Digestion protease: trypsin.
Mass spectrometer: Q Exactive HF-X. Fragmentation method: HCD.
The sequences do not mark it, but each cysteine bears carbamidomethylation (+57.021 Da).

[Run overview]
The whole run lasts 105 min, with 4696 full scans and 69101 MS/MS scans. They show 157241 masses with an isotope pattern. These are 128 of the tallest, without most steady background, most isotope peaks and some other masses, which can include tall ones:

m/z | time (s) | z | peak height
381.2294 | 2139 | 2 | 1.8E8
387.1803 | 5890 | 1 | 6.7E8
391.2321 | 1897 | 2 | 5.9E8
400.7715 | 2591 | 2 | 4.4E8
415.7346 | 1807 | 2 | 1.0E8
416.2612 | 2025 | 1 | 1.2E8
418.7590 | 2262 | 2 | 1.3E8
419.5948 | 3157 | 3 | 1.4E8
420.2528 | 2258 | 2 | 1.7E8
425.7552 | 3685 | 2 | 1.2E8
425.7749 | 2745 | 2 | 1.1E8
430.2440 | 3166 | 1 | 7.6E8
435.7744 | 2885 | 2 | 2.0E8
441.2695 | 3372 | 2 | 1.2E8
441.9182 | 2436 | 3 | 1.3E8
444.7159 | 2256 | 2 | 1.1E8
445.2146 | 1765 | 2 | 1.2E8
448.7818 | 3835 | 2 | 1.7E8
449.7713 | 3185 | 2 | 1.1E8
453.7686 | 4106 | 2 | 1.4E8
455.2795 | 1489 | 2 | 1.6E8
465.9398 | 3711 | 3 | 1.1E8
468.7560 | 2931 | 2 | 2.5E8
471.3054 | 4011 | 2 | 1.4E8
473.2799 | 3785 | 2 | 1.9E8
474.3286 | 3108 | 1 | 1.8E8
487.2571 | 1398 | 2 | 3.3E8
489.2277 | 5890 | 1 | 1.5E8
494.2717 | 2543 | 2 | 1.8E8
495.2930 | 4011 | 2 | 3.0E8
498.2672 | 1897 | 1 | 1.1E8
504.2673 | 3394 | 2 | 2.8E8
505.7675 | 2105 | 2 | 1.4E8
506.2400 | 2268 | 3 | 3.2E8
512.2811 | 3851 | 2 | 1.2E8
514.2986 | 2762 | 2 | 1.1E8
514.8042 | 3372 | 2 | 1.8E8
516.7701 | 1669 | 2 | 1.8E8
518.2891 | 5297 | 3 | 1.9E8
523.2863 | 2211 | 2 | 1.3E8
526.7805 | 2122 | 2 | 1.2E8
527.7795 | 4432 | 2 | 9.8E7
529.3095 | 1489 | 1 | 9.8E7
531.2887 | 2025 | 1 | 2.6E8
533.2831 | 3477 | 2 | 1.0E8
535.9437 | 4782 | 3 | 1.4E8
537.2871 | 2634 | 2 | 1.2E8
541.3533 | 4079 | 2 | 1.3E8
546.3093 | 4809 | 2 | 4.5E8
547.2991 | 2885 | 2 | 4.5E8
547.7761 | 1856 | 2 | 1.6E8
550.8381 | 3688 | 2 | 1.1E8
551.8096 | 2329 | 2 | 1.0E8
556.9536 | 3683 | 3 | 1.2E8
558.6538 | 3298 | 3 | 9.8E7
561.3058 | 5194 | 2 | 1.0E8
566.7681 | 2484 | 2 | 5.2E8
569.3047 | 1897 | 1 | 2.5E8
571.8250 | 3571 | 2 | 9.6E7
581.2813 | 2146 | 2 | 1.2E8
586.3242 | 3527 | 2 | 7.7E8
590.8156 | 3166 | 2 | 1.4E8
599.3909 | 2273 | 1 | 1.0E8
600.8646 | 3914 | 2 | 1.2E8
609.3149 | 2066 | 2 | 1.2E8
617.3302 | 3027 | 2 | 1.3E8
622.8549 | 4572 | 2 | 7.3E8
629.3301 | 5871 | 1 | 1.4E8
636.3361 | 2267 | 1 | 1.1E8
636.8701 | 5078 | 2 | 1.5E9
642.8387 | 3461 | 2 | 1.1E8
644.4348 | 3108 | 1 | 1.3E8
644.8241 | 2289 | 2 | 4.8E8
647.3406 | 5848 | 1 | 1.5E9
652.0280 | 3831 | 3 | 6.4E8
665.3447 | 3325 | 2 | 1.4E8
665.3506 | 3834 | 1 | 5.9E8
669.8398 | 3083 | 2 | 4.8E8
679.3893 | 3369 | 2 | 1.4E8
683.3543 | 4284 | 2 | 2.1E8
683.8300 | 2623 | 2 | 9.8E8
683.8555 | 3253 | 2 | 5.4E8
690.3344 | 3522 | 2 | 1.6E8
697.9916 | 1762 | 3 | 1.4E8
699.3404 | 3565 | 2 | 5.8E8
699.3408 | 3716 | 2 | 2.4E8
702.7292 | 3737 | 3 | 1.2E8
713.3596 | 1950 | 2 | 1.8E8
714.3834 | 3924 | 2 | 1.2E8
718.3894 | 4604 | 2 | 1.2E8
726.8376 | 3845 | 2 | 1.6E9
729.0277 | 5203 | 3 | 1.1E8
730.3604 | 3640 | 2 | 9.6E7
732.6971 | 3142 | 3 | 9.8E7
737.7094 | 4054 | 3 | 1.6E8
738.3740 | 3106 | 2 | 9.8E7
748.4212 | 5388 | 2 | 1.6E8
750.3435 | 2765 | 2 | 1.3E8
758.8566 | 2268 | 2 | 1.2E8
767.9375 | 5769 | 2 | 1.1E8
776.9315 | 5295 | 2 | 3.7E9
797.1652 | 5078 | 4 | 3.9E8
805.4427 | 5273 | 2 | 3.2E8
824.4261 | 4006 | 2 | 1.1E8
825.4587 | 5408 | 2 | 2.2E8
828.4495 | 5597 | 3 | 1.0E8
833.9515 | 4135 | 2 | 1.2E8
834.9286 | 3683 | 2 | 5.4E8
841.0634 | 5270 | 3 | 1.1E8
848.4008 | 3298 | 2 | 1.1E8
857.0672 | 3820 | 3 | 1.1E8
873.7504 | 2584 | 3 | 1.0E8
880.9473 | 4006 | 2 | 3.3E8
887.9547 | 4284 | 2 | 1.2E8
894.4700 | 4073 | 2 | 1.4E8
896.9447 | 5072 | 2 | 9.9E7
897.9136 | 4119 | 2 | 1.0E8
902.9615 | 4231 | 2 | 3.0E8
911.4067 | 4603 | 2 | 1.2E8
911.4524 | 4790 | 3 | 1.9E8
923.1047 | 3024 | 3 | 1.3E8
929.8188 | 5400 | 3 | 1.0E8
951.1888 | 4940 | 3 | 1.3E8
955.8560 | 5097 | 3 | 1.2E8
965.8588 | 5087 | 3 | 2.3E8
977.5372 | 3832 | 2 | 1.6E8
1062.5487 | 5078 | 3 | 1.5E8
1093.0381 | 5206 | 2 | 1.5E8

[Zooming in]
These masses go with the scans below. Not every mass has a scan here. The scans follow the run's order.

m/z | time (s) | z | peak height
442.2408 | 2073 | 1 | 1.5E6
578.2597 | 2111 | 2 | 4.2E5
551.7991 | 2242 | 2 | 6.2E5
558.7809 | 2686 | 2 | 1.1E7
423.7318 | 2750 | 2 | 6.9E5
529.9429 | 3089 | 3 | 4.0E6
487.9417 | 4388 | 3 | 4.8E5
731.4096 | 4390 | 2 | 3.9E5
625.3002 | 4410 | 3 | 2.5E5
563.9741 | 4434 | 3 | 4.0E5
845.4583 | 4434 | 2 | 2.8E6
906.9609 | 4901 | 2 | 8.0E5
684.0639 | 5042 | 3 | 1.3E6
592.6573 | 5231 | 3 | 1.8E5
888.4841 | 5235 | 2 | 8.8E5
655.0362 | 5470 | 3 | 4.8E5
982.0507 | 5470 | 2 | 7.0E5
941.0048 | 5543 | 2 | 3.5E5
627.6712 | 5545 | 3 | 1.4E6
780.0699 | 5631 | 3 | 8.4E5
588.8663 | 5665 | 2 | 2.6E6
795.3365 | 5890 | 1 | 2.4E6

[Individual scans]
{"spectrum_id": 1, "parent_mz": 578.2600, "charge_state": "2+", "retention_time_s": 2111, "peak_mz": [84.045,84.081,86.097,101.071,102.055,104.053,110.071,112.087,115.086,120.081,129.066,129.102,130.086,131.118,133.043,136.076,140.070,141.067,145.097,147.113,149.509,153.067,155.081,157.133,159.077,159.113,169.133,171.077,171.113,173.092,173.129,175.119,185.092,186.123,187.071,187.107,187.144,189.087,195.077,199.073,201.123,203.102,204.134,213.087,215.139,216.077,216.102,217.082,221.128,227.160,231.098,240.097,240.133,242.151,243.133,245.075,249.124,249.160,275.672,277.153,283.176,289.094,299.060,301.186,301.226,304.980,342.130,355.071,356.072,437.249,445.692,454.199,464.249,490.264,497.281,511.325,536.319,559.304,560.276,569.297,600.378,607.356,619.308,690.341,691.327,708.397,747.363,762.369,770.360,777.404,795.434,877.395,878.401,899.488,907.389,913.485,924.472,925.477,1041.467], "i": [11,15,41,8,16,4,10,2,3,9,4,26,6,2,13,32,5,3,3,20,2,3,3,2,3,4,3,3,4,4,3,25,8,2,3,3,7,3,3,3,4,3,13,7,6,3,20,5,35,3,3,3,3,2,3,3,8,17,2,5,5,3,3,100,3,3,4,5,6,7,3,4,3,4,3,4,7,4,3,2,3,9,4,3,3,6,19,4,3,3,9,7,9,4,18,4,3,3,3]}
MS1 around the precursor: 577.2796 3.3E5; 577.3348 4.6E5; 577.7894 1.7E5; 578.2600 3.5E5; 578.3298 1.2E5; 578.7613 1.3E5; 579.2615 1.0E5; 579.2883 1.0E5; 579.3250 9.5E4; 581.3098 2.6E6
Leading candidate: TFCGAESVER (99%)
Assigned peaks: 221.128 is a2+, 175.119 is y1+, 747.363 is y7+, 907.389 is y8+, 102.055 is imm(E), 133.043 is imm(C(cam)), 84.045 is imm(E-H2O), 120.081 is imm(F), 249.124 is b2+, 454.199 is y8++, 490.264 is y4+, 619.308 is y5+, 445.692 is y8-NH3++, 690.341 is y6+, 112.087 is imm(R-NH3)

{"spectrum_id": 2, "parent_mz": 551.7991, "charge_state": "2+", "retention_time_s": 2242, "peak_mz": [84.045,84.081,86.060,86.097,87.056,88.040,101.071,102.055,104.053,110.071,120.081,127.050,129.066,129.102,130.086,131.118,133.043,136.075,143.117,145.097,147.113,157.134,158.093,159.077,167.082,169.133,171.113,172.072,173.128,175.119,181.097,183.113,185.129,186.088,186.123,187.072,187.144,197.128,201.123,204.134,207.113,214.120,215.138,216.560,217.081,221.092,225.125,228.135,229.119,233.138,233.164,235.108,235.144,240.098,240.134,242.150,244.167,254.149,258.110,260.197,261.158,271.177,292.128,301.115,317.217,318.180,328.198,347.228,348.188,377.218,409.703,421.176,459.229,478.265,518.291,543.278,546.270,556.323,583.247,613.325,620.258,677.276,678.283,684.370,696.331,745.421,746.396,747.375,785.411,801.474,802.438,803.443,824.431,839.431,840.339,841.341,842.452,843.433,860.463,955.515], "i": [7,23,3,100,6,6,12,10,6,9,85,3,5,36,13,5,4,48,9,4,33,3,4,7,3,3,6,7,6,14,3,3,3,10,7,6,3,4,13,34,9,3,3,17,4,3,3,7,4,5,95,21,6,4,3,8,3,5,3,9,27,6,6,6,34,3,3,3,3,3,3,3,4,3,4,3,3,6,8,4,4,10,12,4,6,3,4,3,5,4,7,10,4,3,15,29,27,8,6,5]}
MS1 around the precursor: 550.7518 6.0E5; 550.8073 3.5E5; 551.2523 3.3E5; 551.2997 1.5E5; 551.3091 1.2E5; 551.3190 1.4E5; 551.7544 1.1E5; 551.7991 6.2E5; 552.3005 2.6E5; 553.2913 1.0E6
Leading candidate: FLGTASHEIK (99%)
Assigned peaks: 86.097 is imm(L/I), 233.164 is a2+, 120.081 is imm(F), 129.102 is y1-H2O+, 147.113 is y1+, 261.158 is b2+, 842.452 is y8+, 84.081 is imm(K-NH3), 130.086 is y1-NH3+, 102.055 is imm(E), 110.071 is imm(H), 260.197 is y2+, 84.045 is imm(E-H2O), 955.515 is y9+, 785.411 is y7+, 684.370 is y6+, 613.325 is y5+, 824.431 is y8-H2O+, 478.265 is y9++, 318.180 is b3+, 543.278 is precursor-NH3++

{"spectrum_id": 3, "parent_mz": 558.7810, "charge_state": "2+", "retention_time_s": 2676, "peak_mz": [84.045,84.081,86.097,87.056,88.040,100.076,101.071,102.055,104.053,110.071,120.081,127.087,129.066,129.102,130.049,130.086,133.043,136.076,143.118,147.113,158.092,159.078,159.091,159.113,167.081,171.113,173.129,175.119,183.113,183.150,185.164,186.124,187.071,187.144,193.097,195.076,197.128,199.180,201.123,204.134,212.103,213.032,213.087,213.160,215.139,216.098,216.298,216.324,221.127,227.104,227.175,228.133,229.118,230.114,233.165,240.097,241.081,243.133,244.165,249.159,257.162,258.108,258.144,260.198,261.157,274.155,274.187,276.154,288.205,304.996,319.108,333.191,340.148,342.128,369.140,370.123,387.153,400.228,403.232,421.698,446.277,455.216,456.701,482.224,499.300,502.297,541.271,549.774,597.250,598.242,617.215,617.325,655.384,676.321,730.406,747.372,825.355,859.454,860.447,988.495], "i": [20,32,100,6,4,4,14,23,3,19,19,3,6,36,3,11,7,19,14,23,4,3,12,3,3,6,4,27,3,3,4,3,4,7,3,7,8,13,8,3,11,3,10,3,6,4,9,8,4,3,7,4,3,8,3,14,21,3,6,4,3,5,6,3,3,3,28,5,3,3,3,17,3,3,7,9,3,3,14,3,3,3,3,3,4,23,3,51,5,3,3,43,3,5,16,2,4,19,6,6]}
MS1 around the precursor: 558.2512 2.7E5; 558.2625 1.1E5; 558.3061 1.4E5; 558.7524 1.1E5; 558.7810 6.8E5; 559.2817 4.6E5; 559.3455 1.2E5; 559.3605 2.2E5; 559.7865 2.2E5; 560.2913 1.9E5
Leading candidate: QEEIDVEVR (99%)
Assigned peaks: 86.097 is imm(L/I), 549.774 is precursor-H2O++, 617.325 is y5+, 274.187 is y2+, 175.119 is y1+, 502.297 is y4+, 102.055 is imm(E), 241.081 is b2-NH3+, 84.045 is imm(E-H2O), 859.454 is y7+, 730.406 is y6+, 240.097 is b2-H2O+, 403.232 is y3+, 101.071 is a1+, 370.123 is b3-NH3+, 201.123 is ID-CO internal, 230.114 is a2+, 369.140 is b3-H2O+, 215.139 is EI-CO internal, 988.495 is y8+, 258.108 is b2+, 597.250 is b5-H2O+, 158.092 is y1-NH3+, 88.040 is imm(D), 825.355 is b7-H2O+, 229.118 is ID internal, 482.224 is b4-H2O+, 387.153 is b3+, 257.162 is y2-NH3+, 598.242 is b5-NH3+, 243.133 is EI internal

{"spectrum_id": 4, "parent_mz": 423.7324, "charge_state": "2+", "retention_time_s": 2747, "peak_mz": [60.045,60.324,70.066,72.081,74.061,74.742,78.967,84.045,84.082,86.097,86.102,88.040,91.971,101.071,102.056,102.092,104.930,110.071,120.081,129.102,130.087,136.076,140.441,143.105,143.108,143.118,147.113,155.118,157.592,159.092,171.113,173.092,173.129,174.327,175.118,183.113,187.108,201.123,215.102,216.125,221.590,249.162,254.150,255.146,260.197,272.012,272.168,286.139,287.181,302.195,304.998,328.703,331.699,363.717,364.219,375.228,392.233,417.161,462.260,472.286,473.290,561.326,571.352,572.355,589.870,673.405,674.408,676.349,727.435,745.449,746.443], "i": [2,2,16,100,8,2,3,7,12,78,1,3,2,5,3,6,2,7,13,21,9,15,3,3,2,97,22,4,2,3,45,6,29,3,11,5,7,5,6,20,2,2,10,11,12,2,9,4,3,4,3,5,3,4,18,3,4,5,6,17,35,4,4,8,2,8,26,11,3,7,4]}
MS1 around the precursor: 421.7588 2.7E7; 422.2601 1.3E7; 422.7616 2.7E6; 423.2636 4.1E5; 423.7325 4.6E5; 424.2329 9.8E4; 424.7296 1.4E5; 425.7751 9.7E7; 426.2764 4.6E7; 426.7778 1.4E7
Leading candidate: GLDVSDIK (99%)
Assigned peaks: 72.081 is imm(V), 143.118 is a2+, 86.097 is imm(L/I), 171.113 is b2+, 147.113 is y1+, 129.102 is y1-H2O+, 260.197 is y2+, 84.082 is imm(K-NH3), 676.349 is y6+, 130.087 is y1-NH3+, 187.108 is VS internal, 215.102 is DV internal, 462.260 is y4+, 417.161 is DVSD internal, 286.139 is b3+, 561.326 is y5+, 375.228 is y3+, 88.040 is imm(D), 60.045 is imm(S)

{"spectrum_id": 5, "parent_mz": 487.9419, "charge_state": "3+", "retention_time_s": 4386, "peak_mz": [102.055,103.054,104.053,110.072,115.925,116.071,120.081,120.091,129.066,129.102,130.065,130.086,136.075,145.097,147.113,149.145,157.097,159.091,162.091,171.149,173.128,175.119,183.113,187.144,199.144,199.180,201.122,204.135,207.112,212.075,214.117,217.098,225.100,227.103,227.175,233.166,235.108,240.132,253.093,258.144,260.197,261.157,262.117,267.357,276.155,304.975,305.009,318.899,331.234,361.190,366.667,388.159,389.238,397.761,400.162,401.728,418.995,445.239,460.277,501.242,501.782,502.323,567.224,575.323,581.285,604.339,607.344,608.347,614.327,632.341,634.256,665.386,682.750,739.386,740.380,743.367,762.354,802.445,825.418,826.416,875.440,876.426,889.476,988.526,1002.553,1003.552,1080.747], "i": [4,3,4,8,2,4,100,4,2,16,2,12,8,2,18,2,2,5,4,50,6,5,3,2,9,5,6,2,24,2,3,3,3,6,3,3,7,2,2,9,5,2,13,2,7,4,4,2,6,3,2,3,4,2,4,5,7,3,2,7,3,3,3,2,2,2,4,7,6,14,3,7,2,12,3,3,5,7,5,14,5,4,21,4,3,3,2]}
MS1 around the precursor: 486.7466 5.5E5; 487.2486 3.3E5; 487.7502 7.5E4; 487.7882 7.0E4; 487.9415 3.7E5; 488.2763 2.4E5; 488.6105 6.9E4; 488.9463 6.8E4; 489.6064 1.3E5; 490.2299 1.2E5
Leading candidate: VVGGFISHYLLEK (99%)
Assigned peaks: 120.081 is imm(F), 171.149 is a2+, 889.476 is y7+, 147.113 is y1+, 129.102 is y1-H2O+, 632.341 is y11++, 262.117 is GGF internal, 130.086 is y1-NH3+, 258.144 is y2-H2O+, 199.144 is b2+, 110.072 is imm(H), 136.075 is imm(Y), 802.445 is y6+, 665.386 is y5+, 276.155 is y2+, 501.242 is ISHY internal, 201.122 is IS internal, 173.128 is IS-CO internal, 401.728 is y6++, 199.180 is LL-CO internal, 102.055 is imm(E), 389.238 is y3+, 233.166 is FI-CO internal, 501.782 is y8++, 388.159 is SHY internal, 502.323 is y4+, 1003.552 is y8+ 13C, 214.117 is VGG internal, 183.113 is IS-H2O internal, 445.239 is y7++, 227.175 is LL internal, 225.100 is SH internal, 1002.553 is y8+, 575.323 is y9++, 261.157 is FI internal, 157.097 is VG internal

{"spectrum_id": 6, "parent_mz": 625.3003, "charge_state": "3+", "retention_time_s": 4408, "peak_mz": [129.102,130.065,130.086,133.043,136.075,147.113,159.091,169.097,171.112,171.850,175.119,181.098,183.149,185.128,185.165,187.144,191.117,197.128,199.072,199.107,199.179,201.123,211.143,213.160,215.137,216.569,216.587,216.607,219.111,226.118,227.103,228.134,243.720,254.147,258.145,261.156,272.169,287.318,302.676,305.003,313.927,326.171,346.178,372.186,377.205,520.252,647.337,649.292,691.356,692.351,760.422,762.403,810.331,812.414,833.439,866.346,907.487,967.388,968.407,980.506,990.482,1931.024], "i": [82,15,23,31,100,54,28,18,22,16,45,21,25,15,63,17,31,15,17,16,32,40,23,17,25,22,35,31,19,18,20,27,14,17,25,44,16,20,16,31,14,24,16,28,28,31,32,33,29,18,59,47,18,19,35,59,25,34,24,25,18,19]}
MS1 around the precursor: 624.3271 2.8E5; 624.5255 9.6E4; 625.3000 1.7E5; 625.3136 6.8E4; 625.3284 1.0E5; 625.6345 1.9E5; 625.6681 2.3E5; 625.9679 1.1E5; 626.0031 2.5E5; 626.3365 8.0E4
Leading candidate: KELFEIFTGCEMQNK (99%)
Assigned peaks: 129.102 is y1-H2O+, 760.422 is b6+, 866.346 is y7+, 147.113 is y1+, 261.156 is y2+, 967.388 is y8+, 649.292 is y5+, 647.337 is b5+, 520.252 is y4+, 133.043 is imm(C(cam)), 372.186 is y3-NH3+, 258.145 is b2+, 907.487 is b7+, 130.086 is y1-NH3+

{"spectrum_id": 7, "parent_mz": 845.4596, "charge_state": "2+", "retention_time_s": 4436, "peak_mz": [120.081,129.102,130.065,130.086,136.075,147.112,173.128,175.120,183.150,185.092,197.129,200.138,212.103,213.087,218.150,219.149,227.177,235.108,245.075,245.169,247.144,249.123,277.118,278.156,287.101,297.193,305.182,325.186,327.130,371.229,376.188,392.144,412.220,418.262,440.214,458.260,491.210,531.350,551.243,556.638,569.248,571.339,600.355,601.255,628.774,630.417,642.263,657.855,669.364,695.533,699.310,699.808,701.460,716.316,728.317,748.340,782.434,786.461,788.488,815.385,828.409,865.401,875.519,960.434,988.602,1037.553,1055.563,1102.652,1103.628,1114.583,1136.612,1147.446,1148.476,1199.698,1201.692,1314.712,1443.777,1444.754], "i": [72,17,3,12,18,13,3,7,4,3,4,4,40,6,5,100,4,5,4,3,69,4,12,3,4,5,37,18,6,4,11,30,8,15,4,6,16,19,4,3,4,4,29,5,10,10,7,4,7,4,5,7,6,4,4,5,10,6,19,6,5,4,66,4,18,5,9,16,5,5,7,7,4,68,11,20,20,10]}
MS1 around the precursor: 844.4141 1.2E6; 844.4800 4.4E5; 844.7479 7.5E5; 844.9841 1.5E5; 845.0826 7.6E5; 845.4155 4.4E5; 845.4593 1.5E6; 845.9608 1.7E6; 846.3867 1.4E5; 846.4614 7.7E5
Leading candidate: VFEDPNISSAVLISAK (99%)
Assigned peaks: 219.149 is a2+, 120.081 is imm(F), 247.144 is b2+, 1199.698 is y12+, 875.519 is y9+, 212.103 is PN internal, 305.182 is y3+, 392.144 is FED internal, 600.355 is y12++, 1314.712 is y13+, 1443.777 is y14+, 788.488 is y8+, 531.350 is y5+, 325.186 is PNI internal, 988.602 is y10+, 129.102 is y1-H2O+, 491.210 is b4+, 1102.652 is y11+, 418.262 is y4+, 147.112 is y1+, 277.118 is FE internal, 130.086 is y1-NH3+, 376.188 is b3+, 630.417 is y6+, 412.220 is PNIS internal, 327.130 is DPN internal, 815.385 is b7+, 701.460 is y7+, 213.087 is DP internal, 218.150 is y2+, 249.123 is FE-CO internal, 227.177 is LI internal, 440.214 is DPNI internal, 245.075 is ED internal, 657.855 is y13++, 200.138 is y2-H2O+, 371.229 is SAVL internal, 185.092 is DP-CO internal

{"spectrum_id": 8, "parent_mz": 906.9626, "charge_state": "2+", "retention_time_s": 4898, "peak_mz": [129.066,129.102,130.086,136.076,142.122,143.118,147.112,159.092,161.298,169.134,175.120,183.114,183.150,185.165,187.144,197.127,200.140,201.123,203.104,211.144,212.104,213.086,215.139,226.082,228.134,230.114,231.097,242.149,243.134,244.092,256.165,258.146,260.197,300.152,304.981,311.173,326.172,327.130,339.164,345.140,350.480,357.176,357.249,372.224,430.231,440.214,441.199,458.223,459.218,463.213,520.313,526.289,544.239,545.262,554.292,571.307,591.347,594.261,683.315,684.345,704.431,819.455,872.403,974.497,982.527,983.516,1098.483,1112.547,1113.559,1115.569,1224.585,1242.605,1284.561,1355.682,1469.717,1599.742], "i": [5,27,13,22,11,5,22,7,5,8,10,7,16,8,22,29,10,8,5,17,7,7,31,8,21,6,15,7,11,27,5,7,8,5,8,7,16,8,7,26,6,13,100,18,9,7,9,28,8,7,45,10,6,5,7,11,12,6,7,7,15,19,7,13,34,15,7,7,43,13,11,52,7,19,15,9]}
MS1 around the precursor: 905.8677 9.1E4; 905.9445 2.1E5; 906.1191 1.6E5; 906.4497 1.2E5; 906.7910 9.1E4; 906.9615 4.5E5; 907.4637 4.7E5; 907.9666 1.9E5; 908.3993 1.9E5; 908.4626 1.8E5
Leading candidate: ITENLEMYDLAYPLK (99%)
Assigned peaks: 357.249 is y3+, 1242.605 is y10+, 520.313 is y4+, 1113.559 is y9+, 982.527 is y8+, 215.139 is b2+, 197.127 is b2-H2O+, 458.223 is b4+, 129.102 is y1-H2O+, 244.092 is EN internal, 345.140 is TEN internal, 187.144 is a2+, 136.076 is imm(Y), 147.112 is y1+, 228.134 is NL internal, 1355.682 is y11+, 819.455 is y7+, 211.144 is PL internal, 326.172 is b3-H2O+, 183.150 is PL-CO internal, 231.097 is TE internal, 1469.717 is y12+, 704.431 is y6+, 357.176 is ENL internal, 130.086 is y1-NH3+, 591.347 is y5+, 571.307 is b5+, 243.134 is LE internal, 1224.585 is y10-H2O+, 200.140 is NL-CO internal, 430.231 is a4+, 441.199 is b4-NH3+, 327.130 is TEN-H2O internal, 260.197 is y2+, 226.082 is EN-H2O internal, 440.214 is b4-H2O+, 213.086 is TE-H2O internal, 339.164 is ENL-H2O internal, 683.315 is b6-NH3+, 203.104 is TE-CO internal, 300.152 is DLA internal

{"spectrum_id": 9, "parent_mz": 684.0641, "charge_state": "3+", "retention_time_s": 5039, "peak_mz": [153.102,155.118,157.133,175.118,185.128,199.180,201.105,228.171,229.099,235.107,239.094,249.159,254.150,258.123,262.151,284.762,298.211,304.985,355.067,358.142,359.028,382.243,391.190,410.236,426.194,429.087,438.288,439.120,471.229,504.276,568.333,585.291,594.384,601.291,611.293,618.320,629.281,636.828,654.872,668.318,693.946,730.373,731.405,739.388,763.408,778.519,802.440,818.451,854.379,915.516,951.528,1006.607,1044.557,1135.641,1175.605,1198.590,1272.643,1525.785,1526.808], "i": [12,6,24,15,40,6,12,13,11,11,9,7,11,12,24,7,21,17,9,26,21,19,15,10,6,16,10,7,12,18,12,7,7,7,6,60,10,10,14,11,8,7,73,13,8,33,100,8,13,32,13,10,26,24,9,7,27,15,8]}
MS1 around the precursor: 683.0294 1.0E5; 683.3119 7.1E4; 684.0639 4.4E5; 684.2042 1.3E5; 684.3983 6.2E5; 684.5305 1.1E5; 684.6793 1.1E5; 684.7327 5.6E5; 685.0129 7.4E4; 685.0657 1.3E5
Leading candidate: no confident match

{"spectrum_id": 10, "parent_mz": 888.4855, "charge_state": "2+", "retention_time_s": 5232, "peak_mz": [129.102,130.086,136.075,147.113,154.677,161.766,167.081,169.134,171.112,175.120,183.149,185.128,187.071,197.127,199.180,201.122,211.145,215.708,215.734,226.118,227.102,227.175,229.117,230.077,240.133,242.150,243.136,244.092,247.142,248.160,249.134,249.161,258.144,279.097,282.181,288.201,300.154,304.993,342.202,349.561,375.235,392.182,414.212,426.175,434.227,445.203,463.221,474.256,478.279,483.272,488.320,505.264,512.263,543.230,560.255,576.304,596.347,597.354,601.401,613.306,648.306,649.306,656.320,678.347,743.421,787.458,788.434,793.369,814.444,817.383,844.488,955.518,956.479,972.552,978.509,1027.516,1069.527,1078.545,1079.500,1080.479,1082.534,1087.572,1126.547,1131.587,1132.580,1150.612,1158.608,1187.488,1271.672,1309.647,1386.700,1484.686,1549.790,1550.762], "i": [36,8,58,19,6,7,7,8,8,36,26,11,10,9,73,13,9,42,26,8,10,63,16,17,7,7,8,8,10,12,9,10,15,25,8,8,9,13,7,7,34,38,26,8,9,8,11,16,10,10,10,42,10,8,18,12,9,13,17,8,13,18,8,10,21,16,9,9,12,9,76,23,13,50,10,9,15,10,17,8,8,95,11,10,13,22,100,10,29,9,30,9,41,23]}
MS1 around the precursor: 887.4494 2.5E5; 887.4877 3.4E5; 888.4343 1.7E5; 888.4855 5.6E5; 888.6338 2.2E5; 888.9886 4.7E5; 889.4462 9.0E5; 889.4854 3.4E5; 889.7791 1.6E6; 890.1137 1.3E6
Leading candidate: LIYDLADQGGELLSLR (99%)
Assigned peaks: 1158.608 is y11+, 1087.572 is y10+, 844.488 is y8+, 199.180 is a2+, 227.175 is b2+, 136.075 is imm(Y), 972.552 is y9+, 505.264 is b4+, 1549.790 is y14+, 392.182 is IYD internal, 175.120 is y1+, 375.235 is y3+, 1386.700 is y13+, 1271.672 is y12+, 279.097 is YD internal, 955.518 is y9-NH3+, 601.401 is y5+, 787.458 is y7+, 229.117 is DL internal, 201.122 is LS internal, 463.221 is YDLA internal, 185.128 is LA internal, 187.071 is AD internal, 488.320 is y4+, 300.154 is DLA internal, 288.201 is y2+, 243.136 is EL internal, 244.092 is DQ internal

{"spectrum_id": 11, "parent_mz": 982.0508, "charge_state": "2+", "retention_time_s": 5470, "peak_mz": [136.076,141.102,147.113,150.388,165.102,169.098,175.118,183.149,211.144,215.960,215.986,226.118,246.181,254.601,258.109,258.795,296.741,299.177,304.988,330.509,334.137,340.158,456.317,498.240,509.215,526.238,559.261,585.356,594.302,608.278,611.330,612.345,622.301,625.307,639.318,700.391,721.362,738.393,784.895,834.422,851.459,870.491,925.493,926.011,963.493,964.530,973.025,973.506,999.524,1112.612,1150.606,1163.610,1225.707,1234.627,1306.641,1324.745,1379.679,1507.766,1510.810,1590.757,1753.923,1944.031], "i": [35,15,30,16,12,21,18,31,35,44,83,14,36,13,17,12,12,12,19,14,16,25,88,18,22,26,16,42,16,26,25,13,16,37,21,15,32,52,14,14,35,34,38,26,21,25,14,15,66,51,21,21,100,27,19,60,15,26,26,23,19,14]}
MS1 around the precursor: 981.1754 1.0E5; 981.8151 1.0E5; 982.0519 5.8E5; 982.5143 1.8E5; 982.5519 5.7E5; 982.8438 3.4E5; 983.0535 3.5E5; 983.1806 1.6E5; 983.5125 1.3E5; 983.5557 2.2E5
Leading candidate: IPAGNWVLIEGIDEPIVK (99%)
Assigned peaks: 1225.707 is y11+, 456.317 is y4+, 999.524 is y9+, 738.393 is b7+, 1112.612 is y10+, 585.356 is y5+, 925.493 is y17++, 625.307 is PAGNWV internal, 246.181 is y2+, 211.144 is b2+, 870.491 is y8+, 721.362 is b7-NH3+, 183.149 is a2+, 147.113 is y1+, 1507.766 is b14+, 526.238 is PAGNW internal, 611.330 is a6+, 340.158 is PAGN internal, 169.098 is PA internal, 1150.606 is b11+, 639.318 is b6+, 622.301 is b6-NH3+, 700.391 is y6+, 141.102 is PA-CO internal, 226.118 is PAG internal, 973.025 is precursor-H2O++

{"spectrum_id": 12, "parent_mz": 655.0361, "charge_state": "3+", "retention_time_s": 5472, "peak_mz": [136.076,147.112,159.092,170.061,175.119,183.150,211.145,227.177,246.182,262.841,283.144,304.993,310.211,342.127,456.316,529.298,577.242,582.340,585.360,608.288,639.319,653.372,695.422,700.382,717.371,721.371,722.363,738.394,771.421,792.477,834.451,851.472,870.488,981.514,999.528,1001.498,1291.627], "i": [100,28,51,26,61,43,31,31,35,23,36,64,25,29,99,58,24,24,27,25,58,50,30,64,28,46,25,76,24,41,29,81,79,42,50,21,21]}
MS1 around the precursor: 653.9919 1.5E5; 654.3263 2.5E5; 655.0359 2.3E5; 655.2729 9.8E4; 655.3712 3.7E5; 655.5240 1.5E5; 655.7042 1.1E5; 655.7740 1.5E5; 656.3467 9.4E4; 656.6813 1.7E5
The same neutral mass as scan 11, at another charge and at about the same time. Recurring here: scan 11's b7+, y1+, y2+, y4+, y5+, y6+, y8+ and y9+.
Leading candidate: IPAGNWVLIEGIDEPIVK (99%)
Assigned peaks: 456.316 is y4+, 851.472 is b8+, 870.488 is y8+, 738.394 is b7+, 700.382 is y6+, 639.319 is b6+, 159.092 is imm(W), 999.528 is y9+, 721.371 is b7-NH3+, 183.150 is a2+, 981.514 is y9-H2O+, 246.182 is y2+, 227.177 is LI internal, 211.145 is b2+, 834.451 is b8-NH3+, 342.127 is DEP internal, 147.112 is y1+, 585.360 is y5+, 310.211 is PIV internal

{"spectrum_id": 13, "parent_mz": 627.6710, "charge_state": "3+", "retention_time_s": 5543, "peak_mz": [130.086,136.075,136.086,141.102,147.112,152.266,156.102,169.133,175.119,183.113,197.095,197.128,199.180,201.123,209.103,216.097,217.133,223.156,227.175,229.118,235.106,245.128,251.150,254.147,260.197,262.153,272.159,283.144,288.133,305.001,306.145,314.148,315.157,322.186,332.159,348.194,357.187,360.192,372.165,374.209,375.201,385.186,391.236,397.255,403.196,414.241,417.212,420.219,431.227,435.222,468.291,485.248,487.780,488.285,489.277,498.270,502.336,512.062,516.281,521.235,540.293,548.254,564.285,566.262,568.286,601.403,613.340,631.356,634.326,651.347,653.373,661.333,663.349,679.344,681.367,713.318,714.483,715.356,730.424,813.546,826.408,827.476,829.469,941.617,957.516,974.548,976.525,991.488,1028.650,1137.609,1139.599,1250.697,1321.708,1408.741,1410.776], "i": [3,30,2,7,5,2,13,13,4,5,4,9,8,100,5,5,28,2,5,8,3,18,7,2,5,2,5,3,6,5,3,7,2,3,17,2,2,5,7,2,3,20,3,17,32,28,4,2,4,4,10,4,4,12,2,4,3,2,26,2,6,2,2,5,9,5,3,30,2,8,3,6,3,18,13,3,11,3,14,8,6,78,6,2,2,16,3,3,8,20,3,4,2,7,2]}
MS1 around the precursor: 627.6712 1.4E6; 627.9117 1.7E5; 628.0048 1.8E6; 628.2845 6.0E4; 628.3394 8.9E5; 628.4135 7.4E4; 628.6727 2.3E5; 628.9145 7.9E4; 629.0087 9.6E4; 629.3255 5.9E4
Leading candidate: DIPFSAIYFPVYAHLK (99%)
Assigned peaks: 201.123 is a2+, 827.476 is y7+, 403.196 is PFSA internal, 631.356 is y5+, 136.075 is imm(Y), 217.133 is PF-CO internal, 414.241 is y7++, 516.281 is PFSAI internal, 1137.609 is y9+, 245.128 is PF internal, 679.344 is PFSAIY internal, 397.255 is y3+, 332.159 is PFS internal, 974.548 is y8+, 730.424 is y6+, 169.133 is PV-CO internal, 681.367 is PVYAHL internal, 468.291 is y4+, 568.286 is PVYAH internal, 197.128 is PV internal, 229.118 is b2+, 314.148 is PFS-H2O internal, 251.150 is HL internal, 372.165 is YAH internal, 288.133 is FSA-H2O internal, 209.103 is AH internal, 272.159 is SAI internal, 147.112 is y1+, 360.192 is PVY internal, 260.197 is y2+, 1250.697 is y10+, 485.248 is YAHL internal, 435.222 is SAIY internal, 431.227 is PVYA internal, 487.780 is y8++, 322.186 is AHL internal, 235.106 is FS internal, 306.145 is FSA internal, 130.086 is y1-NH3+, 223.156 is HL-CO internal, 254.147 is SAI-H2O internal, 957.516 is y8-NH3+, 348.194 is AIY internal

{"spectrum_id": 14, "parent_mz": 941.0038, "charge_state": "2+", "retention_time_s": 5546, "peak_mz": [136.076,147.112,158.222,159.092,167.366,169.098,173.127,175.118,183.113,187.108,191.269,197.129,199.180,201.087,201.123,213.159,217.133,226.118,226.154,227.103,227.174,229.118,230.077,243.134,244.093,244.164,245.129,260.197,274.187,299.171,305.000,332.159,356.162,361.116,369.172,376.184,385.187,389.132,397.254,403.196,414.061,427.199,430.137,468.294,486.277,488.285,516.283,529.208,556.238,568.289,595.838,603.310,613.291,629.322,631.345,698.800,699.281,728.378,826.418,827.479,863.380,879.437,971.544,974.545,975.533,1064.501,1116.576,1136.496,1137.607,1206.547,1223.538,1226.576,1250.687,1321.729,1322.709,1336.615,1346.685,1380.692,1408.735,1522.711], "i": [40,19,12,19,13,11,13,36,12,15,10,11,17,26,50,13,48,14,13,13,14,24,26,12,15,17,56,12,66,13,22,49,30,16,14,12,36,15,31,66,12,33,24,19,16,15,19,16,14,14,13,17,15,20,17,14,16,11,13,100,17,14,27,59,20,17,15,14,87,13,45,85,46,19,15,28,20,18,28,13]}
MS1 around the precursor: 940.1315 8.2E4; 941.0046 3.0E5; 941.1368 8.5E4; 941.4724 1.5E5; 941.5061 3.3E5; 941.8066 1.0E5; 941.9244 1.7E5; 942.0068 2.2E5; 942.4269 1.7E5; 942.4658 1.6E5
The same neutral mass as scan 13, in a different charge state and at about the same time. Shared peaks include that scan's y2+, y3+, y4+, y5+, y7+, y8+, y9+ and y10+.
Leading candidate: DIPFSAIYFPVYAHLK (99%)
Assigned peaks: 827.479 is y7+, 1137.607 is y9+, 403.196 is PFSA internal, 974.545 is y8+, 201.123 is a2+, 332.159 is PFS internal, 1250.687 is y10+, 136.076 is imm(Y), 397.254 is y3+, 229.118 is b2+, 516.283 is PFSAI internal, 468.294 is y4+, 1321.729 is y11+, 147.112 is y1+, 631.345 is y5+, 613.291 is b6-H2O+, 568.289 is PVYAH internal, 260.197 is y2+

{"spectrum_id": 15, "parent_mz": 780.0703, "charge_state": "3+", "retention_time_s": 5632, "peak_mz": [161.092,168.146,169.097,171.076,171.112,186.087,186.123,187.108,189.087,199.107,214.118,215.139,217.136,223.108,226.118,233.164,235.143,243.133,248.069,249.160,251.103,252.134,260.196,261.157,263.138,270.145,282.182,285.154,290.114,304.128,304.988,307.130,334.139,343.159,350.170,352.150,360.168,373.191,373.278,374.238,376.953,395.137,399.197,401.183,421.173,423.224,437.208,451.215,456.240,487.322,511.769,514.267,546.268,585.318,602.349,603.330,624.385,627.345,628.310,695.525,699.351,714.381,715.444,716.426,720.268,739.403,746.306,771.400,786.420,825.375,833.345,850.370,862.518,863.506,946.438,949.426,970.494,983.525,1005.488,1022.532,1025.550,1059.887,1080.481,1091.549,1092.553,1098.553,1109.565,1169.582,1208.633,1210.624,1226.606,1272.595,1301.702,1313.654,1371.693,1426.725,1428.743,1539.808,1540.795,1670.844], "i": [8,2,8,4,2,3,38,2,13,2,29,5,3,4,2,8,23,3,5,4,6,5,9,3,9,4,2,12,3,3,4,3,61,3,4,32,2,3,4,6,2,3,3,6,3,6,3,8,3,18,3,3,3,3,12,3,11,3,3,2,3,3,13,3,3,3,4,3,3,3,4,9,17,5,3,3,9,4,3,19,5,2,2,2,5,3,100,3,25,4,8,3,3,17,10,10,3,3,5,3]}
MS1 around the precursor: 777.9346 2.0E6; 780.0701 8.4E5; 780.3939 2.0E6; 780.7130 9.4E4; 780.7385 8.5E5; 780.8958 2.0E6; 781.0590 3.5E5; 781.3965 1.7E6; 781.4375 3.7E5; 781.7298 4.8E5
Leading candidate: NVANPTAMLLSGADMLDHINLK (99%)
Assigned peaks: 186.123 is a2+, 214.118 is b2+, 487.322 is y4+, 1313.654 is y12+, 285.154 is b3+, 624.385 is y5+, 1426.725 is y13+, 260.196 is y2+, 970.494 is y18++, 1226.606 is y11+, 401.183 is PTAM internal, 374.238 is y3+, 1025.550 is b10+, 252.134 is PTA-H2O internal, 270.145 is PTA internal, 983.525 is y8+, 1098.553 is y9+, 739.403 is y6+, 1169.582 is b12+, 1670.844 is y15+, 1539.808 is y14+, 399.197 is b4+, 514.267 is PTAML internal

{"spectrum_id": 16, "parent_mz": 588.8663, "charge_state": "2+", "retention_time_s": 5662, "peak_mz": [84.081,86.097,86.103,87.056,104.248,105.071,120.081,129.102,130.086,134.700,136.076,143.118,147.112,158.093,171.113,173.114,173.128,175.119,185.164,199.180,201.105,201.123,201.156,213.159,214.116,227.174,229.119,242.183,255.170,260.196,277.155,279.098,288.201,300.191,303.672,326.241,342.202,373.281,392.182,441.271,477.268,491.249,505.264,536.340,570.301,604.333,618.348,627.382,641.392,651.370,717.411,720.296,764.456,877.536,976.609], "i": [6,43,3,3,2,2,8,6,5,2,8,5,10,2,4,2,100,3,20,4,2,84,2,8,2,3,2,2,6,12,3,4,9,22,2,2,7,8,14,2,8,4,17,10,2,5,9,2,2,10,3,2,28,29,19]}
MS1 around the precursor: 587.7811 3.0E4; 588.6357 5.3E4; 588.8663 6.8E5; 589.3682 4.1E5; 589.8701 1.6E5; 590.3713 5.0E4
Leading candidate: SLVLLDYILK (99%)
Assigned peaks: 173.128 is a2+, 201.123 is b2+, 86.097 is imm(L/I), 877.536 is y7+, 764.456 is y6+, 300.191 is b3+, 185.164 is LV-CO internal, 976.609 is y8+, 505.264 is LLDY internal, 392.182 is LDY internal, 260.196 is y2+, 147.112 is y1+, 651.370 is y5+, 536.340 is y4+, 213.159 is LV internal, 373.281 is y3+, 136.076 is imm(Y), 342.202 is LLD internal, 129.102 is y1-H2O+, 84.081 is imm(K-NH3), 130.086 is y1-NH3+, 279.098 is DY internal, 199.180 is LL-CO internal, 227.174 is LL internal, 277.155 is YI internal, 229.119 is LD internal, 441.271 is VLLD internal, 326.241 is LVL internal, 641.392 is b6+

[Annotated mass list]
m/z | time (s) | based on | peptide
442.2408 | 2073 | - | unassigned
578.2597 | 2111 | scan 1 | TFCGAESVER
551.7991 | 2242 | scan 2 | FLGTASHEIK
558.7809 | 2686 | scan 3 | QEEIDVEVR
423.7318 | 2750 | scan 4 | GLDVSDIK
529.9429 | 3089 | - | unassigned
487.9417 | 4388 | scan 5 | VVGGFISHYLLEK
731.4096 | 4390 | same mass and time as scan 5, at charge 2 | VVGGFISHYLLEK
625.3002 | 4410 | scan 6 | KELFEIFTGCEMQNK
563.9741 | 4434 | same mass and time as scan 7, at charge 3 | VFEDPNISSAVLISAK
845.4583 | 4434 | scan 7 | VFEDPNISSAVLISAK
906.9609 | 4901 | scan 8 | ITENLEMYDLAYPLK
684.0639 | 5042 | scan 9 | unassigned
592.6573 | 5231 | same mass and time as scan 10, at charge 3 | LIYDLADQGGELLSLR
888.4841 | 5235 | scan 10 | LIYDLADQGGELLSLR
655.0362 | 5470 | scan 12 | IPAGNWVLIEGIDEPIVK
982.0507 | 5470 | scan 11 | IPAGNWVLIEGIDEPIVK
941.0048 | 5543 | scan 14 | DIPFSAIYFPVYAHLK
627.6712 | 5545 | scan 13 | DIPFSAIYFPVYAHLK
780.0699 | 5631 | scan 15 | NVANPTAMLLSGADMLDHINLK
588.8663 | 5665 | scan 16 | SLVLLDYILK
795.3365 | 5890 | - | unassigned